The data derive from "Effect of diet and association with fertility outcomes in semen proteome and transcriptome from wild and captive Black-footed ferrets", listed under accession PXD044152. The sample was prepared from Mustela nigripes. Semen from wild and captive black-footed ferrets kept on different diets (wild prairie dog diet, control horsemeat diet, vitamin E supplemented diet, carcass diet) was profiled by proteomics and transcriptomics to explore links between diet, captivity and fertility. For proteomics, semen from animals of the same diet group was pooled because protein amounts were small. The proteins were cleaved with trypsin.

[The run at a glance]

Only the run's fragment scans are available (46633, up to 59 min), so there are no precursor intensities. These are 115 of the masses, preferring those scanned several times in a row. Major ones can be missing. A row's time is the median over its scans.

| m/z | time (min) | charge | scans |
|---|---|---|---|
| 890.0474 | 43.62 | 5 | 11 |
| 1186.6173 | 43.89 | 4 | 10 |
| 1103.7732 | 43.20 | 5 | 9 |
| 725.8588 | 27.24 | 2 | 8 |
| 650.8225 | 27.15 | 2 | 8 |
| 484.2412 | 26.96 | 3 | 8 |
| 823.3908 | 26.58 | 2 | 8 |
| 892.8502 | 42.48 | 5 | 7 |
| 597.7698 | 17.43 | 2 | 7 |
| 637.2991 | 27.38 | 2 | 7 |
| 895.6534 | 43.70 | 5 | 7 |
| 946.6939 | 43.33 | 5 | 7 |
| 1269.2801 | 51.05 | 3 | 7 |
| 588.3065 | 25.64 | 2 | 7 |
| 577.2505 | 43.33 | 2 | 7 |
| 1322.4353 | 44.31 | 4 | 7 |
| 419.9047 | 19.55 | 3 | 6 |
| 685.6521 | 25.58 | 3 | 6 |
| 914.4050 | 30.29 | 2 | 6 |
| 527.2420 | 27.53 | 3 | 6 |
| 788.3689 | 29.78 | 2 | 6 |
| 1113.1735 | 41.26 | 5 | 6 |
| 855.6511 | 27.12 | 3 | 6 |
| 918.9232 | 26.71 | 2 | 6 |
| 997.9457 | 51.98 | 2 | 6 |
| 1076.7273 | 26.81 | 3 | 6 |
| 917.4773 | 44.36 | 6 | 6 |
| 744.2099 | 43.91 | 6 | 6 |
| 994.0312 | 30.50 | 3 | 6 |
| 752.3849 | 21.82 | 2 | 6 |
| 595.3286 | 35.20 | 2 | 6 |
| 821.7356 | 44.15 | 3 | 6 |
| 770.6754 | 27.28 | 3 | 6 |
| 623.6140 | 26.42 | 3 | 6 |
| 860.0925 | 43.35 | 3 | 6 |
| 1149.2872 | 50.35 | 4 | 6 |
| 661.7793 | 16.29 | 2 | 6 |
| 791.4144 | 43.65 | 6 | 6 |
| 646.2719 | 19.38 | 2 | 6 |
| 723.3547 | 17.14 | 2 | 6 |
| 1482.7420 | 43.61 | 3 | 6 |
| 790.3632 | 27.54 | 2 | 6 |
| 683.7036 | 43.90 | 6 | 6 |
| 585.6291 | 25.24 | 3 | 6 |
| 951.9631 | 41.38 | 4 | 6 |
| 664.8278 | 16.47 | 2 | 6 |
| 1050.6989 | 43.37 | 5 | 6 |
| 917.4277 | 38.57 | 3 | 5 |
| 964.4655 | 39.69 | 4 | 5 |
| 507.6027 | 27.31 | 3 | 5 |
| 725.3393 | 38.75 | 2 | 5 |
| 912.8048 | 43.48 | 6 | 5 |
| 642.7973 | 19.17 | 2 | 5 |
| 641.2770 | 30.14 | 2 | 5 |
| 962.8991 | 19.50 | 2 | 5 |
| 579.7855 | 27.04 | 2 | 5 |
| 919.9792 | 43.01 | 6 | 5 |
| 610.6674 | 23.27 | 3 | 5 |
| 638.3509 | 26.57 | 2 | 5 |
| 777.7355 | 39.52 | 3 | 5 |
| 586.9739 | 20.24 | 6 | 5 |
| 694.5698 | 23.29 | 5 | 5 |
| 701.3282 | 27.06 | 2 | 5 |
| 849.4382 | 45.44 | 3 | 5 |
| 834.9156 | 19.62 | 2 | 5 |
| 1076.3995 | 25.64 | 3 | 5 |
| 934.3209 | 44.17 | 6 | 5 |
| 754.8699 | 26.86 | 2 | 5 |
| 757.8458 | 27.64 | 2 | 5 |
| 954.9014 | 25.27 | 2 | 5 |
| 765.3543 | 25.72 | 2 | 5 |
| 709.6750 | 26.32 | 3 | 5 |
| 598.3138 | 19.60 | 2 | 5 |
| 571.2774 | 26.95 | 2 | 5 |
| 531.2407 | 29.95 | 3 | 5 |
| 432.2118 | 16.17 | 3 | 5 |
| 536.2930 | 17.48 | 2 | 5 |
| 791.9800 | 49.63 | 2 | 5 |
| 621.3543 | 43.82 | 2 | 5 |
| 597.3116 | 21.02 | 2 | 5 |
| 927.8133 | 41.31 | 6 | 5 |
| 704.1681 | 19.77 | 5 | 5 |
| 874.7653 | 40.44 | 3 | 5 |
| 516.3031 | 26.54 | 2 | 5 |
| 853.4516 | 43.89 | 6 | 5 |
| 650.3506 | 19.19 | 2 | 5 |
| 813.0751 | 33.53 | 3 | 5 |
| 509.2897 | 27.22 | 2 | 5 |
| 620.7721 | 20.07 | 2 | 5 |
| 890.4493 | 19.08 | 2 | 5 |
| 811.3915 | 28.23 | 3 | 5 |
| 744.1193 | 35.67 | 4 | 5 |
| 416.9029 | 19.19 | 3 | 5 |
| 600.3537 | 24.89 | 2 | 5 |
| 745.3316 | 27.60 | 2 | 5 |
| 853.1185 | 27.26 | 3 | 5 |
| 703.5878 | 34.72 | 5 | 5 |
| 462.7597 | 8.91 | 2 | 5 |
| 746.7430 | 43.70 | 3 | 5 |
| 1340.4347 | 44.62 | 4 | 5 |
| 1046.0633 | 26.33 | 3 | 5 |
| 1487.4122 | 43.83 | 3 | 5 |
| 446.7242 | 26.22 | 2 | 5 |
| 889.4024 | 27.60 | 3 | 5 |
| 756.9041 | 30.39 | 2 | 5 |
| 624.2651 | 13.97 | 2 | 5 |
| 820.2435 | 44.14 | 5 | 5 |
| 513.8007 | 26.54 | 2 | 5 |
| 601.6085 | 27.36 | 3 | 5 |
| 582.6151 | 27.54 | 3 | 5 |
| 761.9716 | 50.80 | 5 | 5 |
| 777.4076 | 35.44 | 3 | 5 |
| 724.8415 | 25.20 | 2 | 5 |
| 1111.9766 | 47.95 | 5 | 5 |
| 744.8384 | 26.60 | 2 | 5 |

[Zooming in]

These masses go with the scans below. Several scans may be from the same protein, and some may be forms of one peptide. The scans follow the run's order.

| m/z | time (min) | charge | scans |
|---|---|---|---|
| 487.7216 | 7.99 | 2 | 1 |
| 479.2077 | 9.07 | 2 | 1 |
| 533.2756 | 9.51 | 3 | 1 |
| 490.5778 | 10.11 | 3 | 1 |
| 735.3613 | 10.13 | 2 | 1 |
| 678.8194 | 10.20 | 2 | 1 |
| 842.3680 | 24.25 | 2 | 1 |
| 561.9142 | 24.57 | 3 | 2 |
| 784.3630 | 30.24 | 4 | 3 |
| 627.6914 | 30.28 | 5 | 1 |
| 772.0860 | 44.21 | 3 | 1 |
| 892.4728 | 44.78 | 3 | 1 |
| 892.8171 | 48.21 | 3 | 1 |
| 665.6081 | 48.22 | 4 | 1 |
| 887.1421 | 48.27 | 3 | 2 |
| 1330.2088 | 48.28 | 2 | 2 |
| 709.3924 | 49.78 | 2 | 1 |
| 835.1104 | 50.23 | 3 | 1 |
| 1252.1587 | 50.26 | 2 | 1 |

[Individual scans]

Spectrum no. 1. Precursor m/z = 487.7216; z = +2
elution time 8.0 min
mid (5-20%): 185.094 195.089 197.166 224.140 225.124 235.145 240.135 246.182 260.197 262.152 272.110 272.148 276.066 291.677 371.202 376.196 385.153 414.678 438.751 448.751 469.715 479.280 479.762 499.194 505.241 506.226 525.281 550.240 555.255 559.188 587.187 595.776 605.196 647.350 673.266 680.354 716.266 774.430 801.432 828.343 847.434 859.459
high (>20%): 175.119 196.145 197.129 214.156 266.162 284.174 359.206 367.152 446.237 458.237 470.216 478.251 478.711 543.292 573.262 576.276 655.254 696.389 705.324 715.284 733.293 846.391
Putative IDs:
1) QLC[Carbamidomethyl]DSSHK	99%
Identified fragments:
284.174 y2
371.202 y3
458.237 y4
573.262 y5
733.293 y6
367.152 y6++
846.391 y7
828.343 b7
266.162 y2-H2O
555.255 y5-H2O
715.284 y6-H2O
716.266 y6-NH3
224.140 b2-H2O
225.124 b2-NH3
385.153 b3-NH3
499.194 b4-H2O
673.266 b6-H2O
214.156 a2
478.711 p-H2O++

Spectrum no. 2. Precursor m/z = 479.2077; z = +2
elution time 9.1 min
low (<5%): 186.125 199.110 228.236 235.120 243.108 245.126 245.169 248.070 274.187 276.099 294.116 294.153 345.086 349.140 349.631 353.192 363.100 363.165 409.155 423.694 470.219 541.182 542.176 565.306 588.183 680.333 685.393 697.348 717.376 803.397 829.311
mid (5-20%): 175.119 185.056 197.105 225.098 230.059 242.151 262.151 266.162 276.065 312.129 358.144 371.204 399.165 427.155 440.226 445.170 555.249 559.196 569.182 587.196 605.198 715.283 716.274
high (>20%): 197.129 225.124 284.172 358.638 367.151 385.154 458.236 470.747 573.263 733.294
Compared with scan 1, the neutral mass is about 17.03 Da lighter. The peaks in common include that scan's y2, y3, y4, y5, y6 and y6++.
Putative IDs:
1) [Gln->pyro-Glu]-QLC[Carbamidomethyl]DSSHK	99%
Identified fragments:
284.172 y2
371.204 y3
458.236 y4
573.263 y5
733.294 y6
367.151 y6++
423.694 y7++
225.124 b2
385.154 b3
266.162 y2-H2O
353.192 y3-H2O
440.226 y4-H2O
555.249 y5-H2O
715.283 y6-H2O
716.274 y6-NH3
358.144 y6-H2O++
358.638 y6-NH3++
197.129 a2
197.105 internal SH-CO
225.098 internal SH
248.070 internal C[Carbamidomethyl]D-CO
276.065 internal C[Carbamidomethyl]D
312.129 internal SSH
345.086 internal C[Carbamidomethyl]DS-H2O
363.100 internal C[Carbamidomethyl]DS
427.155 internal DSSH

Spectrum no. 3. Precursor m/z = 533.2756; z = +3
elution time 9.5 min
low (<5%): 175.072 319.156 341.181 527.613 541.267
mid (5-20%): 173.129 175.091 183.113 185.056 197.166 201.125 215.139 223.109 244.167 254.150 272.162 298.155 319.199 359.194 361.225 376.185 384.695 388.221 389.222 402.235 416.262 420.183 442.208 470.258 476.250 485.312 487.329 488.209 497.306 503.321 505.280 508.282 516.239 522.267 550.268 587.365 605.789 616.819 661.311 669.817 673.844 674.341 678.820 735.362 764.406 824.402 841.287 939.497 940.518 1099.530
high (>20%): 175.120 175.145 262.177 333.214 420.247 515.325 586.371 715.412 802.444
Putative IDs:
1) KLEQC[Carbamidomethyl]HSEAVLQR	99%
Identified fragments:
175.120 y1
416.262 y3
515.325 y4
586.371 y5
715.412 y6
802.444 y7
939.497 y8
470.258 y8++
1099.530 y9
550.268 y9++
678.820 y11++
735.362 y12++
442.208 b7++
541.267 y9-H2O++
605.789 y10-NH3++
669.817 y11-H2O++

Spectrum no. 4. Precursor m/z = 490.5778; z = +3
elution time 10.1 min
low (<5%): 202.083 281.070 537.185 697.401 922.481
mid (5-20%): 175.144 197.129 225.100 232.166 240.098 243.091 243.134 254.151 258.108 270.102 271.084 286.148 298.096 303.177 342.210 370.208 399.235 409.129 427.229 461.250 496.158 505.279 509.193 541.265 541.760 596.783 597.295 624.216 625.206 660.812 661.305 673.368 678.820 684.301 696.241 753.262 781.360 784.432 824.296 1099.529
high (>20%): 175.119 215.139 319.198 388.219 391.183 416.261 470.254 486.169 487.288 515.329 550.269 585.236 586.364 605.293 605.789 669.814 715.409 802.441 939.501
Relative to scan 3, this peptide measures about 128.09 Da lighter. The peaks in common include scan 3's y5, y6, y7, y8, y8++, y9, y9++ and y11++.
Putative IDs:
1) LEQC[Carbamidomethyl]HSEAVLQR	99%
Identified fragments:
175.119 y1
303.177 y2
416.261 y3
515.329 y4
586.364 y5
715.409 y6
802.441 y7
939.501 y8
470.254 y8++
1099.529 y9
550.269 y9++
678.820 y11++
243.134 b2
286.148 y2-NH3
399.235 y3-NH3
697.401 y6-H2O
784.432 y7-H2O
922.481 y8-NH3
461.250 y8-H2O++
541.265 y9-H2O++
541.760 y9-NH3++
605.293 y10-H2O++
605.789 y10-NH3++
669.814 y11-H2O++
215.139 a2
225.100 internal HS
240.098 internal EQ-H2O
258.108 internal EQ
270.102 internal C[Carbamidomethyl]H-CO
298.096 internal C[Carbamidomethyl]H

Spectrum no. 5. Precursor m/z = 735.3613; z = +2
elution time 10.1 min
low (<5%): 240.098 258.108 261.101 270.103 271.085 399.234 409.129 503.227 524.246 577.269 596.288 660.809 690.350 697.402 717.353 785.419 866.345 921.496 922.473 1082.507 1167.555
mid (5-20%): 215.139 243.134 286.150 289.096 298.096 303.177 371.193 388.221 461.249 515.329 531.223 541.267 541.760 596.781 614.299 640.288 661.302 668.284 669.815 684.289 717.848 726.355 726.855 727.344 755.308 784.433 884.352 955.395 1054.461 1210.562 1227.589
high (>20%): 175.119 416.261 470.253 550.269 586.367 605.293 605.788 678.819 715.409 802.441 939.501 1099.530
Same neutral mass as scan 4, in a different charge state and at about the same time. Shared peaks include scan 4's y5, y6, y7, y8, y8++, y9, y9++ and y11++.
Putative IDs:
1) LEQC[Carbamidomethyl]HSEAVLQR	99%
Identified fragments:
175.119 y1
303.177 y2
416.261 y3
515.329 y4
586.367 y5
715.409 y6
802.441 y7
939.501 y8
470.253 y8++
1099.530 y9
550.269 y9++
1227.589 y10
614.299 y10++
678.819 y11++
243.134 b2
371.193 b3
531.223 b4
668.284 b5
755.308 b6
884.352 b7
955.395 b8
1054.461 b9
1167.555 b10
286.150 y2-NH3
399.234 y3-NH3
697.402 y6-H2O
784.433 y7-H2O
785.419 y7-NH3
921.496 y8-H2O
922.473 y8-NH3
461.249 y8-H2O++
1082.507 y9-NH3
541.267 y9-H2O++
541.760 y9-NH3++
1210.562 y10-NH3
605.293 y10-H2O++
605.788 y10-NH3++
669.815 y11-H2O++
866.345 b7-H2O
215.139 a2
503.227 a4
640.288 a5
726.355 p-H2O++
726.855 p-NH3++
240.098 internal EQ-H2O
258.108 internal EQ
261.101 internal QC[Carbamidomethyl]-CO
270.103 internal C[Carbamidomethyl]H-CO
289.096 internal QC[Carbamidomethyl]
298.096 internal C[Carbamidomethyl]H

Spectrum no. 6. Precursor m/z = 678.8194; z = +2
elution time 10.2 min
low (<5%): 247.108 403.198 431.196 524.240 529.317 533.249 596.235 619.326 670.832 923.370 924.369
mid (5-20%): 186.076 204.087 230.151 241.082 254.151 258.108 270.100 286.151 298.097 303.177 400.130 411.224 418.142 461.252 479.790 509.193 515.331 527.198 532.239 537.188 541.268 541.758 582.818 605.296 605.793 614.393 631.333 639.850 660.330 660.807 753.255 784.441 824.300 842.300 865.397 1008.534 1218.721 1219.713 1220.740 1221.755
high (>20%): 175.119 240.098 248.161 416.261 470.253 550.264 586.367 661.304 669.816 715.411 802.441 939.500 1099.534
Compared with scan 5, the neutral mass is about 113.08 Da lighter. Recurring here: scan 5's y4, y5, y6, y7, y8, y8++, y9 and y9++. Moved by the same mass: scan 5's b3 to 258.108 (b2 here), b4 to 418.142 (b3 here).
Putative IDs:
1) EQC[Carbamidomethyl]HSEAVLQR	99%
Identified fragments:
175.119 y1
303.177 y2
416.261 y3
515.331 y4
586.367 y5
715.411 y6
802.441 y7
939.500 y8
470.253 y8++
1099.534 y9
550.264 y9++
258.108 b2
418.142 b3
286.151 y2-NH3
461.252 y8-H2O++
541.268 y9-H2O++
541.758 y9-NH3++
605.296 y10-H2O++
240.098 b2-H2O
241.082 b2-NH3
400.130 b3-H2O
537.188 b4-H2O
753.255 b6-H2O
824.300 b7-H2O
923.370 b8-H2O
669.816 p-H2O++
270.100 internal C[Carbamidomethyl]H-CO
298.097 internal C[Carbamidomethyl]H
924.369 b8-H2O isotope

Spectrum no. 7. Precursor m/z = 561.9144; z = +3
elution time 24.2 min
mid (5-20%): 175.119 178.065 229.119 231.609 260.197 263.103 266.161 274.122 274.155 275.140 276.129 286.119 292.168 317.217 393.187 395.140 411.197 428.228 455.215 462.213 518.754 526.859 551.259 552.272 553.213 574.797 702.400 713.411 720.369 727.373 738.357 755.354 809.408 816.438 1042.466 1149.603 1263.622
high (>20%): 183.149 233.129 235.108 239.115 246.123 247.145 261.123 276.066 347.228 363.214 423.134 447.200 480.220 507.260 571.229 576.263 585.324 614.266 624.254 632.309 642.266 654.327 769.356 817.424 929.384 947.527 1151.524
Putative IDs:
1) HTATC[Carbamidomethyl]ALC[Carbamidomethyl]DFC[Carbamidomethyl]SLK	99%
Identified fragments:
260.197 y2
347.228 y3
507.260 y4
654.327 y5
769.356 y6
929.384 y7
1042.466 y8
239.115 b2
411.197 b4
571.229 b5
286.119 b5++
642.266 b6
755.354 b7
393.187 b4-H2O
553.213 b5-H2O
624.254 b6-H2O
395.140 internal FC[Carbamidomethyl]S
423.134 internal C[Carbamidomethyl]DF

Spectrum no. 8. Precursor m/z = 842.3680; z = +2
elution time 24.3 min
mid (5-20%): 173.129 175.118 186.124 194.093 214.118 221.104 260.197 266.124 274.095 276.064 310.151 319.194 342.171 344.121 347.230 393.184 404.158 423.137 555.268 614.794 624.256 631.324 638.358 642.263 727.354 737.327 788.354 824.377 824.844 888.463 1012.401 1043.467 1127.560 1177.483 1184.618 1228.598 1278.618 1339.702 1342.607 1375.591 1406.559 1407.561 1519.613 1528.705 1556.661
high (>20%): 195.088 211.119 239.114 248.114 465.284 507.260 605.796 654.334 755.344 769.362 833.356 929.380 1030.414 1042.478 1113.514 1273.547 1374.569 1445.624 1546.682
Same neutral mass as scan 7, in a different charge state and at about the same time. The peaks in common include that scan's b7, y2, y3, y4, y5, y6, y7 and y8.
Putative IDs:
1) HTATC[Carbamidomethyl]ALC[Carbamidomethyl]DFC[Carbamidomethyl]SLK	99%
Identified fragments:
260.197 y2
347.230 y3
507.260 y4
654.334 y5
769.362 y6
929.380 y7
1042.478 y8
1113.514 y9
1273.547 y10
1374.569 y11
1445.624 y12
1546.682 y13
239.114 b2
310.151 b3
642.263 b6
755.344 b7
1030.414 b9
1177.483 b10
221.104 b2-H2O
393.184 b4-H2O
624.256 b6-H2O
737.327 b7-H2O
1012.401 b9-H2O
1519.613 b13-H2O
211.119 a2
727.354 a7
833.356 p-H2O++
276.064 internal C[Carbamidomethyl]D
404.158 internal ATC[Carbamidomethyl]A
423.137 internal C[Carbamidomethyl]DF

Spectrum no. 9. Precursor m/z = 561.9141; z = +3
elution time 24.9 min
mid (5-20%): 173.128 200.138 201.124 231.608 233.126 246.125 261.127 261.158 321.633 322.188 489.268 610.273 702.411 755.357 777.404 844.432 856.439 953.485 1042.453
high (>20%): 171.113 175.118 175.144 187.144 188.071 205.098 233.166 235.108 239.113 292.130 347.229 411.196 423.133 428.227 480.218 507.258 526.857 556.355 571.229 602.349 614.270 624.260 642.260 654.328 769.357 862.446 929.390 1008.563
Same precursor as scan 7. Shared peaks include that scan's b6, b7, y3, y4, y5, y6, y7 and y8.
Putative IDs:
1) HTATC[Carbamidomethyl]ALC[Carbamidomethyl]DFC[Carbamidomethyl]SLK	99%
Identified fragments:
347.229 y3
507.258 y4
654.328 y5
769.357 y6
929.390 y7
1042.453 y8
239.113 b2
411.196 b4
571.229 b5
642.260 b6
321.633 b6++
755.357 b7
624.260 b6-H2O
614.270 a6
423.133 internal C[Carbamidomethyl]DF

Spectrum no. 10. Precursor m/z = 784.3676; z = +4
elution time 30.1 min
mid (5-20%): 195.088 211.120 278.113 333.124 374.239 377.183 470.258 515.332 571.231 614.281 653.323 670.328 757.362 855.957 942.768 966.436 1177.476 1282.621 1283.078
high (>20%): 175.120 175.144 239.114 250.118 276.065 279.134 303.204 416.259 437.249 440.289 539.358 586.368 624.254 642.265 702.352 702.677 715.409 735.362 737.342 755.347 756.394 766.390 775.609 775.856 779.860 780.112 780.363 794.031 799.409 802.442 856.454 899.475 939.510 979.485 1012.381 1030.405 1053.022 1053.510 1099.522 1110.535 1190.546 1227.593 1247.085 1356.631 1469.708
Against scan 8, the neutral mass is about 1450.72 Da heavier. The peaks in common include scan 8's b2, b6, b7, b9 and b10.
Putative IDs:
1) HTATC[Carbamidomethyl]ALC[Carbamidomethyl]DFC[Carbamidomethyl]SLKLEQC[Carbamidomethyl]HSEAVLQR	90%
Identified fragments:
175.120 y1
416.259 y3
515.332 y4
586.368 y5
715.409 y6
802.442 y7
939.510 y8
470.258 y8++
1099.522 y9
1227.593 y10
1356.631 y11
1469.708 y12
735.362 y12++
799.409 y13++
855.957 y14++
899.475 y15++
979.485 y16++
653.323 y16+++
1053.022 y17++
702.352 y17+++
1110.535 y18++
1190.546 y19++
794.031 y19+++
1247.085 y20++
1282.621 y21++
239.114 b2
571.231 b5
642.265 b6
755.347 b7
1030.405 b9
1177.476 b10
624.254 b6-H2O
737.342 b7-H2O
1012.381 b9-H2O
211.120 a2
779.860 p-H2O++++
780.112 p-NH3++++
276.065 internal C[Carbamidomethyl]D
333.124 internal ATC[Carbamidomethyl]
780.363 p-NH3++++ isotope
856.454 y14++ isotope

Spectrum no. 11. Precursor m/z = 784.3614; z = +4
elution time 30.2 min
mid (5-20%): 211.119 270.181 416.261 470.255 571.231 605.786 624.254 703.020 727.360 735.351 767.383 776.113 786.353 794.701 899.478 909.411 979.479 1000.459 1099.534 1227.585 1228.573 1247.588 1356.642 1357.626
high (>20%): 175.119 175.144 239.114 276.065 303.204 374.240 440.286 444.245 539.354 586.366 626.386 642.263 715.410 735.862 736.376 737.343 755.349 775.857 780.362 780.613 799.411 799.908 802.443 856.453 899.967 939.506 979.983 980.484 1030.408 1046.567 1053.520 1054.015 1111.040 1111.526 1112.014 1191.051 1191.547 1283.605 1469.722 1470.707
The same precursor as scan 10 and at about the same time. Recurring here: scan 10's y9, y10, y11, y12, y12++, y13++, y15++ and y16++.
Putative IDs:
1) HTATC[Carbamidomethyl]ALC[Carbamidomethyl]DFC[Carbamidomethyl]SLKLEQC[Carbamidomethyl]HSEAVLQR	99%
Identified fragments:
175.119 y1
416.261 y3
586.366 y5
715.410 y6
802.443 y7
939.506 y8
470.255 y8++
1099.534 y9
1227.585 y10
1356.642 y11
1469.722 y12
735.351 y12++
799.411 y13++
899.478 y15++
979.479 y16++
239.114 b2
571.231 b5
642.263 b6
755.349 b7
1030.408 b9
605.786 y10-NH3++
624.254 b6-H2O
737.343 b7-H2O
211.119 a2
727.360 a7
799.908 y13++ isotope
979.983 y16++ isotope
980.484 y16++ 2nd isotope

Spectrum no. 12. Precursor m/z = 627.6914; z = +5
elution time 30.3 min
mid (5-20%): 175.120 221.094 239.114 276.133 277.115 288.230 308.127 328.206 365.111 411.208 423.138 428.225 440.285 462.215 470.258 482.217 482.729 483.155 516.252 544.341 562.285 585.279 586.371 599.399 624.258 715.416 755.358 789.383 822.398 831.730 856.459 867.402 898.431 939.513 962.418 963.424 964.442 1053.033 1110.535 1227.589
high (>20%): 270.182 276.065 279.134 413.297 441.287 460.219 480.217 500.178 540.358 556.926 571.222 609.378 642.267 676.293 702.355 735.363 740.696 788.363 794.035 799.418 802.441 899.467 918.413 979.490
Same neutral mass as scan 11, at another charge and at about the same time. The peaks in common include scan 11's y7, y8, y8++, y10, y12++, y13++, y15++ and y16++.
Putative IDs:
1) HTATC[Carbamidomethyl]ALC[Carbamidomethyl]DFC[Carbamidomethyl]SLKLEQC[Carbamidomethyl]HSEAVLQR	99%
Identified fragments:
175.120 y1
586.371 y5
715.416 y6
802.441 y7
939.513 y8
470.258 y8++
1227.589 y10
735.363 y12++
799.418 y13++
899.467 y15++
979.490 y16++
1053.033 y17++
702.355 y17+++
1110.535 y18++
740.696 y18+++
794.035 y19+++
831.730 y20+++
239.114 b2
571.222 b5
642.267 b6
755.358 b7
277.115 b5-H2O++
624.258 b6-H2O
423.138 internal C[Carbamidomethyl]DF

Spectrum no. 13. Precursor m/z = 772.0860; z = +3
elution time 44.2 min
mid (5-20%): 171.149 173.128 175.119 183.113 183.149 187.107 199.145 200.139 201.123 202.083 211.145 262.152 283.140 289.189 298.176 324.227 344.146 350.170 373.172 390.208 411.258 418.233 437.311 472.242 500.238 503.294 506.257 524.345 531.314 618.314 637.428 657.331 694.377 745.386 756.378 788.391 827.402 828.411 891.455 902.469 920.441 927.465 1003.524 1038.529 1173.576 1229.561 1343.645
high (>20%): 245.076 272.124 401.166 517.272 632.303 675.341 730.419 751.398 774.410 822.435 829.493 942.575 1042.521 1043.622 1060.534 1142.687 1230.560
Putative IDs:
1) ISPLLIAQSMSIGTQVGTPTSGR	99%
Identified fragments:
175.119 y1
517.272 y5
618.314 y6
675.341 y7
774.410 y8
902.469 y9
1003.524 y10
1060.534 y11
201.123 b2
298.176 b3
411.258 b4
524.345 b5
637.428 b6
657.331 y7-H2O
1042.521 y11-H2O
183.113 b2-H2O
173.128 a2
324.227 internal PLL
437.311 internal PLLI

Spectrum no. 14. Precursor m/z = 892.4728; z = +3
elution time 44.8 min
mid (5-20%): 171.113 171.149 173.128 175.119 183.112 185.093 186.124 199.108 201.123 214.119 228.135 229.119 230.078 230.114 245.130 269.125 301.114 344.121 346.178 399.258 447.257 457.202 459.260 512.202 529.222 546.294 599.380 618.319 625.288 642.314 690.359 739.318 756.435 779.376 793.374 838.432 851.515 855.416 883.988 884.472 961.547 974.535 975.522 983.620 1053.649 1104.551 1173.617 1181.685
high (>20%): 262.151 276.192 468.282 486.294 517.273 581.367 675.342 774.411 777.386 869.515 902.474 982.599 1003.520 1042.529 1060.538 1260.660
Compared with scan 13, the neutral mass is about 361.16 Da heavier. Shared peaks include scan 13's y1, y5, y6, y7, y8, y9, y10 and y11.
Putative IDs:
1) TPFISPLLIAQSM[Oxidation]SIGTQVGTPTSGR	99%
Identified fragments:
175.119 y1
517.273 y5
618.319 y6
675.342 y7
774.411 y8
902.474 y9
1003.520 y10
1060.538 y11
1173.617 y12
1260.660 y13
199.108 b2
346.178 b3
459.260 b4
546.294 b5
756.435 b7
869.515 b8
982.599 b9
1181.685 b11
1042.529 y11-H2O
171.113 a2
173.128 internal IS-CO
183.112 internal IS-H2O
185.093 internal SP
201.123 internal IS
228.135 internal QV
230.114 internal TQ
245.130 internal PF

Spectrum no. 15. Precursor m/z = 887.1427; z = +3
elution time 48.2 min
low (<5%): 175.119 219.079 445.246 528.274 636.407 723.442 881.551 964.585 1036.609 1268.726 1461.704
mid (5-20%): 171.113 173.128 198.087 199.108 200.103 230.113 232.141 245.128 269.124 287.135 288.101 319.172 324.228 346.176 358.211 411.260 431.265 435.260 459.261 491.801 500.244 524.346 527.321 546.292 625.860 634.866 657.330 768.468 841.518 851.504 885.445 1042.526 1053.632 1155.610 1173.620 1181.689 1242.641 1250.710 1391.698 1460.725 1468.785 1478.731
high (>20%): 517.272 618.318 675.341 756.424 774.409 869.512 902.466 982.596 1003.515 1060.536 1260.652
Relative to scan 14, the neutral mass is about 15.99 Da lighter. Shared peaks include that scan's y6, y7, y8, y9, y10, y11, y12 and y13.
Putative IDs:
1) TPFISPLLIAQSMSIGTQVGTPTSGR	98%
Identified fragments:
175.119 y1
232.141 y2
319.172 y3
517.272 y5
618.318 y6
675.341 y7
774.409 y8
902.466 y9
1003.515 y10
1060.536 y11
1173.620 y12
1260.652 y13
1391.698 y14
1478.731 y15
199.108 b2
346.176 b3
459.261 b4
546.292 b5
756.424 b7
869.512 b8
982.596 b9
1053.632 b10
1181.689 b11
1268.726 b12
500.244 y5-NH3
657.330 y7-H2O
885.445 y9-NH3
1042.526 y11-H2O
1155.610 y12-H2O
1242.641 y13-H2O
1460.725 y15-H2O
1461.704 y15-NH3
851.504 b8-H2O
964.585 b9-H2O
1250.710 b12-H2O
1468.785 b14-H2O
171.113 a2
431.265 a4
841.518 a8
200.103 internal AQ
219.079 internal SM
230.113 internal TQ
245.128 internal PF
269.124 internal AQS-H2O
287.135 internal AQS
324.228 internal PLL
358.211 internal PFI
411.260 internal ISPL
445.246 internal PFIS
636.407 internal PLLIAQ

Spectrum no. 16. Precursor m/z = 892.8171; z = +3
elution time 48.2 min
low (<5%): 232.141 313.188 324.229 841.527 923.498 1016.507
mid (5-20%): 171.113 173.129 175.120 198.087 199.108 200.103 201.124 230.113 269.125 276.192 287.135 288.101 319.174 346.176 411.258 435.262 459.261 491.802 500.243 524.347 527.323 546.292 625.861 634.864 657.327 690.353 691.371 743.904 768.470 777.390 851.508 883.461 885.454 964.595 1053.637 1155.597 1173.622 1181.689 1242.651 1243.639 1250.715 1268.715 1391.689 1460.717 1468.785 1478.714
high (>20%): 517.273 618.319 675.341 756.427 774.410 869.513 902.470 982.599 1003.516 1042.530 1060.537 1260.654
Putative IDs:
1) TPFISPLLIAQSM[Oxidation]SIGTQVGTPTSGR via the M+1 peak	90%
Identified fragments:
175.120 y1
232.141 y2
319.174 y3
517.273 y5
618.319 y6
675.341 y7
774.410 y8
902.470 y9
1003.516 y10
1060.537 y11
1173.622 y12
1260.654 y13
199.108 b2
346.176 b3
459.261 b4
546.292 b5
756.427 b7
869.513 b8
982.599 b9
1053.637 b10
1181.689 b11
1268.715 b12
500.243 y5-NH3
657.327 y7-H2O
1042.530 y11-H2O
1242.651 y13-H2O
1243.639 y13-NH3
851.508 b8-H2O
964.595 b9-H2O
1250.715 b12-H2O
171.113 a2
173.129 internal IS-CO
200.103 internal AQ
201.124 internal IS
230.113 internal TQ
269.125 internal AQS-H2O
287.135 internal AQS
313.188 internal IAQ
324.229 internal PLL
411.258 internal ISPL

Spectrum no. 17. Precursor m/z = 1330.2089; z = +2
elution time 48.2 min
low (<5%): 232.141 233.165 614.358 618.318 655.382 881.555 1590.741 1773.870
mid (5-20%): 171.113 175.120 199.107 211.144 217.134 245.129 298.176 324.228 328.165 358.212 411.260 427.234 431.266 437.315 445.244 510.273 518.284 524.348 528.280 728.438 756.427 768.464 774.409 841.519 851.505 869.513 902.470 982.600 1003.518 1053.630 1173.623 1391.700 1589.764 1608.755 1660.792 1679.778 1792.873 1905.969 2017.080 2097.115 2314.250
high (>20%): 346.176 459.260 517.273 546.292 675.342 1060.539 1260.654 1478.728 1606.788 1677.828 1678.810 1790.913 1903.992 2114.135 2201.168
The same neutral mass as scan 15, at another charge and at about the same time. Recurring here: that scan's y8, y9, y10, y11, y12, y13, y14 and y15.
Putative IDs:
1) TPFISPLLIAQSMSIGTQVGTPTSGR	99%
Identified fragments:
175.120 y1
232.141 y2
517.273 y5
618.318 y6
675.342 y7
774.409 y8
902.470 y9
1003.518 y10
1060.539 y11
1173.623 y12
1260.654 y13
1391.700 y14
1478.728 y15
1606.788 y16
1677.828 y17
1790.913 y18
1903.992 y19
2017.080 y20
2114.135 y21
2201.168 y22
2314.250 y23
199.107 b2
346.176 b3
459.260 b4
546.292 b5
756.427 b7
869.513 b8
982.600 b9
1053.630 b10
1589.764 y16-NH3
1660.792 y17-NH3
1773.870 y18-NH3
2097.115 y21-NH3
328.165 b3-H2O
528.280 b5-H2O
851.505 b8-H2O
171.113 a2
431.266 a4
728.438 a7
841.519 a8
211.144 internal PL
217.134 internal PF-CO
245.129 internal PF
298.176 internal ISP
324.228 internal PLL
358.212 internal PFI
411.260 internal ISPL
437.315 internal PLLI
445.244 internal PFIS
655.382 internal PFISPL

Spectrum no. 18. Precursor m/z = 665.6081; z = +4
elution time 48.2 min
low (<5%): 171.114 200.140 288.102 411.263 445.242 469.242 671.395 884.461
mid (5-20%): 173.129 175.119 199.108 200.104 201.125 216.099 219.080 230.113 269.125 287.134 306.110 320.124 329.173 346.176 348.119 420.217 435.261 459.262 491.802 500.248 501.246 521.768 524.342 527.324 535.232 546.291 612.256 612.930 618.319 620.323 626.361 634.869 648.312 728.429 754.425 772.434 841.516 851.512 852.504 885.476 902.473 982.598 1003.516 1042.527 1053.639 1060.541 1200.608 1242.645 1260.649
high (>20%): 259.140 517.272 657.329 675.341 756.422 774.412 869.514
Same neutral mass as scan 17, at another charge and at about the same time. The peaks in common include scan 17's y5, y6, y7, y8, y9, y10, y11 and y13.
Putative IDs:
1) TPFISPLLIAQSMSIGTQVGTPTSGR	99%
Identified fragments:
175.119 y1
420.217 y4
517.272 y5
259.140 y5++
618.319 y6
675.341 y7
774.412 y8
902.473 y9
1003.516 y10
1060.541 y11
1260.649 y13
199.108 b2
346.176 b3
459.262 b4
546.291 b5
756.422 b7
869.514 b8
982.598 b9
1053.639 b10
500.248 y5-NH3
657.329 y7-H2O
329.173 y7-H2O++
884.461 y9-H2O
1042.527 y11-H2O
521.768 y11-H2O++
1242.645 y13-H2O
851.512 b8-H2O
171.114 a2
728.429 a7
841.516 a8
173.129 internal IS-CO
200.104 internal AQ
201.125 internal IS
216.099 internal QS
219.080 internal SM
230.113 internal TQ
269.125 internal AQS-H2O
287.134 internal AQS
288.102 internal SMS-H2O
306.110 internal SMS
411.263 internal ISPL
445.242 internal PFIS

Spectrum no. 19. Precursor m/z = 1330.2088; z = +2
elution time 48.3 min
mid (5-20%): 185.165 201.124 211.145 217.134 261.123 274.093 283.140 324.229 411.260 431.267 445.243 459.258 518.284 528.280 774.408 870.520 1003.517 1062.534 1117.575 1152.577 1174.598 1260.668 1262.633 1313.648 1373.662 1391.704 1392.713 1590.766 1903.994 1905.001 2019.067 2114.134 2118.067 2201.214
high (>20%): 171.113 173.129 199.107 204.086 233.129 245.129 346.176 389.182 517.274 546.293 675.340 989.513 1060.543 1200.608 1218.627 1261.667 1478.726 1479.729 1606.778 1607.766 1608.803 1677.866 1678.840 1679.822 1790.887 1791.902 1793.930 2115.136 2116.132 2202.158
Same precursor as scan 17 and at about the same time. Recurring here: that scan's y11, y13, y14, y15, y16, y18, y19 and y21.
Putative IDs:
1) TPFISPLLIAQSMSIGTQVGTPTSGR	99%
Identified fragments:
517.274 y5
675.340 y7
774.408 y8
1003.517 y10
1060.543 y11
1260.668 y13
1391.704 y14
1478.726 y15
1606.778 y16
1790.887 y18
1903.994 y19
2114.134 y21
199.107 b2
346.176 b3
459.258 b4
546.293 b5
1373.662 y14-H2O
528.280 b5-H2O
171.113 a2
431.267 a4
324.229 internal PLL
389.182 internal MSIG
411.260 internal ISPL
445.243 internal PFIS
1261.667 y13 isotope
1392.713 y14 isotope
1479.729 y15 isotope
1905.001 y19 isotope

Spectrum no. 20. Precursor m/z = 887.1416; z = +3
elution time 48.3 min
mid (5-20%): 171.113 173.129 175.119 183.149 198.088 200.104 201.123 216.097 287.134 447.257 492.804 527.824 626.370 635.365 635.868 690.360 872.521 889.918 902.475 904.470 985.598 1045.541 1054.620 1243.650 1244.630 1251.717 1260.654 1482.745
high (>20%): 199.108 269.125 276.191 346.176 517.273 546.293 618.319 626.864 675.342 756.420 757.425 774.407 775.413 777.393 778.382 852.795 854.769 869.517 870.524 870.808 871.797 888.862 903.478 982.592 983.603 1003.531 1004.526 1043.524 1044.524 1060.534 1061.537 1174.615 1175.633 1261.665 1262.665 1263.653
Same neutral mass as scan 19, at another charge and at about the same time. Recurring here: scan 19's b3, b5, y5, y7, y8, y10, y11 and y13.
Putative IDs:
1) TPFISPLLIAQSMSIGTQVGTPTSGR	99%
Identified fragments:
175.119 y1
517.273 y5
618.319 y6
675.342 y7
774.407 y8
902.475 y9
1003.531 y10
1060.534 y11
1260.654 y13
199.108 b2
346.176 b3
546.293 b5
756.420 b7
869.517 b8
982.592 b9
1043.524 y11-NH3
1243.650 y13-NH3
1251.717 b12-NH3
171.113 a2
269.125 internal AQS-H2O
287.134 internal AQS
1004.526 y10 isotope
1044.524 y11-NH3 isotope

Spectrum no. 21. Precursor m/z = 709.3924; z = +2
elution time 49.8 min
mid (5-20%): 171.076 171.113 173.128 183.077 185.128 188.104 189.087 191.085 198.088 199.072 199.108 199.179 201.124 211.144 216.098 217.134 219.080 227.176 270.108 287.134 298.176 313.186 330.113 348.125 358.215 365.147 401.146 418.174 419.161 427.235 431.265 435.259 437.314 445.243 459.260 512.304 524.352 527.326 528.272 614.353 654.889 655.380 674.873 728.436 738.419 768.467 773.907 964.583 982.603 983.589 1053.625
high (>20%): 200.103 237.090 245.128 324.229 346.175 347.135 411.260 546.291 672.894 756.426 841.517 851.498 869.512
Relative to scan 20, the neutral mass is about 1241.63 Da lighter. The peaks in common include scan 20's b2, b3, b5, b7, b8 and b9.
Putative IDs:
1) TPFISPLLIAQSM	99%
Identified fragments:
237.090 y2
365.147 y3
199.108 b2
346.175 b3
459.260 b4
546.291 b5
756.426 b7
869.512 b8
982.603 b9
1053.625 b10
219.080 y2-H2O
347.135 y3-H2O
348.125 y3-NH3
418.174 y4-H2O
419.161 y4-NH3
738.419 b7-H2O
851.498 b8-H2O
964.583 b9-H2O
171.113 a2
431.265 a4
728.436 a7
841.517 a8
173.128 internal IS-CO
185.128 internal IA
188.104 internal QS-CO
198.088 internal QS-H2O
199.179 internal LL-CO
200.103 internal AQ
201.124 internal IS
211.144 internal PL
216.098 internal QS
217.134 internal PF-CO
227.176 internal LL
245.128 internal PF
287.134 internal AQS
298.176 internal ISP
313.186 internal IAQ
324.229 internal PLL
358.215 internal PFI
411.260 internal ISPL
437.314 internal PLLI
445.243 internal PFIS
655.380 internal PFISPL

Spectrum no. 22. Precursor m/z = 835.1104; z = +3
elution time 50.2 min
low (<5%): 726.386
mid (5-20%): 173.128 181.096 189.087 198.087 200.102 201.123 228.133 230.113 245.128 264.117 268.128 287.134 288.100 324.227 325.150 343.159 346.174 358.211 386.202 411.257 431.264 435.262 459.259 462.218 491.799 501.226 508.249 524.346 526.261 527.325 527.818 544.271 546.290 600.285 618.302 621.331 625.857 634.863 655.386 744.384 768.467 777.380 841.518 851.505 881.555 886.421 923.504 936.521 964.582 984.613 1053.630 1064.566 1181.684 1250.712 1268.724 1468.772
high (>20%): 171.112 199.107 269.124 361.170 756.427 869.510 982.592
Compared with scan 20, this peptide measures about 156.09 Da lighter. The peaks in common include that scan's b2, b3, b5, b7, b8 and b9. Moved by the same mass: scan 20's y5 to 361.170 (y4 here), y6 to 462.218 (y5 here), y8 to 618.302 (y7 here).
Putative IDs:
1) TPFISPLLIAQSMSIGTQVGTPTSG	99%
Identified fragments:
264.117 y3
361.170 y4
462.218 y5
618.302 y7
199.107 b2
346.174 b3
459.259 b4
546.290 b5
756.427 b7
869.510 b8
982.592 b9
1053.630 b10
1181.684 b11
1268.724 b12
343.159 y4-H2O
501.226 y6-H2O
886.421 y10-H2O
181.096 b2-H2O
851.505 b8-H2O
964.582 b9-H2O
1250.712 b12-H2O
1468.772 b14-H2O
171.112 a2
431.264 a4
841.518 a8
173.128 internal IS-CO
189.087 internal TS
200.102 internal AQ
201.123 internal IS
228.133 internal QV
230.113 internal TQ
245.128 internal PF
269.124 internal AQS-H2O
287.134 internal AQS
324.227 internal PLL
358.211 internal PFI
386.202 internal GTQV
411.257 internal ISPL

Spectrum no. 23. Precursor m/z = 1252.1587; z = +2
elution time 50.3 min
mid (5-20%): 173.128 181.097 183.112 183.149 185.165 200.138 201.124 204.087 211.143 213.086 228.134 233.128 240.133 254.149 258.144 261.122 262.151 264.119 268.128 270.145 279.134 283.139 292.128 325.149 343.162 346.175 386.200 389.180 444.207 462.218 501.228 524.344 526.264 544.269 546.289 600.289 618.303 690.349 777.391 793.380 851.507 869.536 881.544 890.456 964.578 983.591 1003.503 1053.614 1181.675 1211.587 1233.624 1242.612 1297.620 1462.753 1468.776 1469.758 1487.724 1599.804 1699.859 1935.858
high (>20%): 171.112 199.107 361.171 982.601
The same neutral mass as scan 22, at another charge and at about the same time. The peaks in common include that scan's b5, b9, b10, b11, y3, y4, y5 and y7.
Putative IDs:
1) TPFISPLLIAQSMSIGTQVGTPTSG	90%
Identified fragments:
264.119 y3
361.171 y4
462.218 y5
618.303 y7
199.107 b2
346.175 b3
546.289 b5
982.601 b9
1053.614 b10
1181.675 b11
343.162 y4-H2O
444.207 y5-H2O
501.228 y6-H2O
600.289 y7-H2O
181.097 b2-H2O
851.507 b8-H2O
964.578 b9-H2O
1468.776 b14-H2O
1469.758 b14-NH3
171.112 a2
173.128 internal IS-CO
183.112 internal IS-H2O
183.149 internal PL-CO
200.138 internal QV-CO
201.124 internal IS
211.143 internal PL
228.134 internal QV
240.133 internal SIG-H2O
258.144 internal SIG
386.200 internal GTQV

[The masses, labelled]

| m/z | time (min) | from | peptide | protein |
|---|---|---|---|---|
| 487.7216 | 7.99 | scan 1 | QLC[Carbamidomethyl]DSSHK | ACRBP |
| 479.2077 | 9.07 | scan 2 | [Gln->pyro-Glu]-QLC[Carbamidomethyl]DSSHK | ACRBP |
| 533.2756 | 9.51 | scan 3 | KLEQC[Carbamidomethyl]HSEAVLQR | ACRBP |
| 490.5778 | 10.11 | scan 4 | LEQC[Carbamidomethyl]HSEAVLQR | ACRBP |
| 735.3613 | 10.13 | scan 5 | LEQC[Carbamidomethyl]HSEAVLQR | ACRBP |
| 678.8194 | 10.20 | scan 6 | EQC[Carbamidomethyl]HSEAVLQR | ACRBP |
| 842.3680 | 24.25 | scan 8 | HTATC[Carbamidomethyl]ALC[Carbamidomethyl]DFC[Carbamidomethyl]SLK | ACRBP |
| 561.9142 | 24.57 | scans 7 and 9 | HTATC[Carbamidomethyl]ALC[Carbamidomethyl]DFC[Carbamidomethyl]SLK | ACRBP |
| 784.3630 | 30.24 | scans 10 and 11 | HTATC[Carbamidomethyl]ALC[Carbamidomethyl]DFC[Carbamidomethyl]SLKLEQC[Carbamidomethyl]HSEAVLQR | ACRBP |
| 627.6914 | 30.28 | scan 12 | HTATC[Carbamidomethyl]ALC[Carbamidomethyl]DFC[Carbamidomethyl]SLKLEQC[Carbamidomethyl]HSEAVLQR | ACRBP |
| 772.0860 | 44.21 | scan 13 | ISPLLIAQSMSIGTQVGTPTSGR | ACRBP |
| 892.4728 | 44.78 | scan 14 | TPFISPLLIAQSM[Oxidation]SIGTQVGTPTSGR | ACRBP |
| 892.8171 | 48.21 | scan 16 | TPFISPLLIAQSM[Oxidation]SIGTQVGTPTSGR via the M+1 peak | ACRBP |
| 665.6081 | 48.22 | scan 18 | TPFISPLLIAQSMSIGTQVGTPTSGR | ACRBP |
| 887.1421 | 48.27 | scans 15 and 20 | TPFISPLLIAQSMSIGTQVGTPTSGR | ACRBP |
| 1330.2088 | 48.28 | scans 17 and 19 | TPFISPLLIAQSMSIGTQVGTPTSGR | ACRBP |
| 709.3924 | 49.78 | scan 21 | TPFISPLLIAQSM | ACRBP |
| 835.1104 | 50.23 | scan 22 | TPFISPLLIAQSMSIGTQVGTPTSG | ACRBP |
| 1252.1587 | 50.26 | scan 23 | TPFISPLLIAQSMSIGTQVGTPTSG | ACRBP |

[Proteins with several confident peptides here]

- Scans 1, 2, 3, 4, 5, 6, 7, 8, 9, 10, 11, 12, 13, 14, 15, 16, 17, 18, 19, 20, 21, 22 and 23: 10 peptides of Acrosin-binding protein (ACRBP, M3YZJ0, Mustela putorius). These scans cover residues 368-427 of its 543 residues.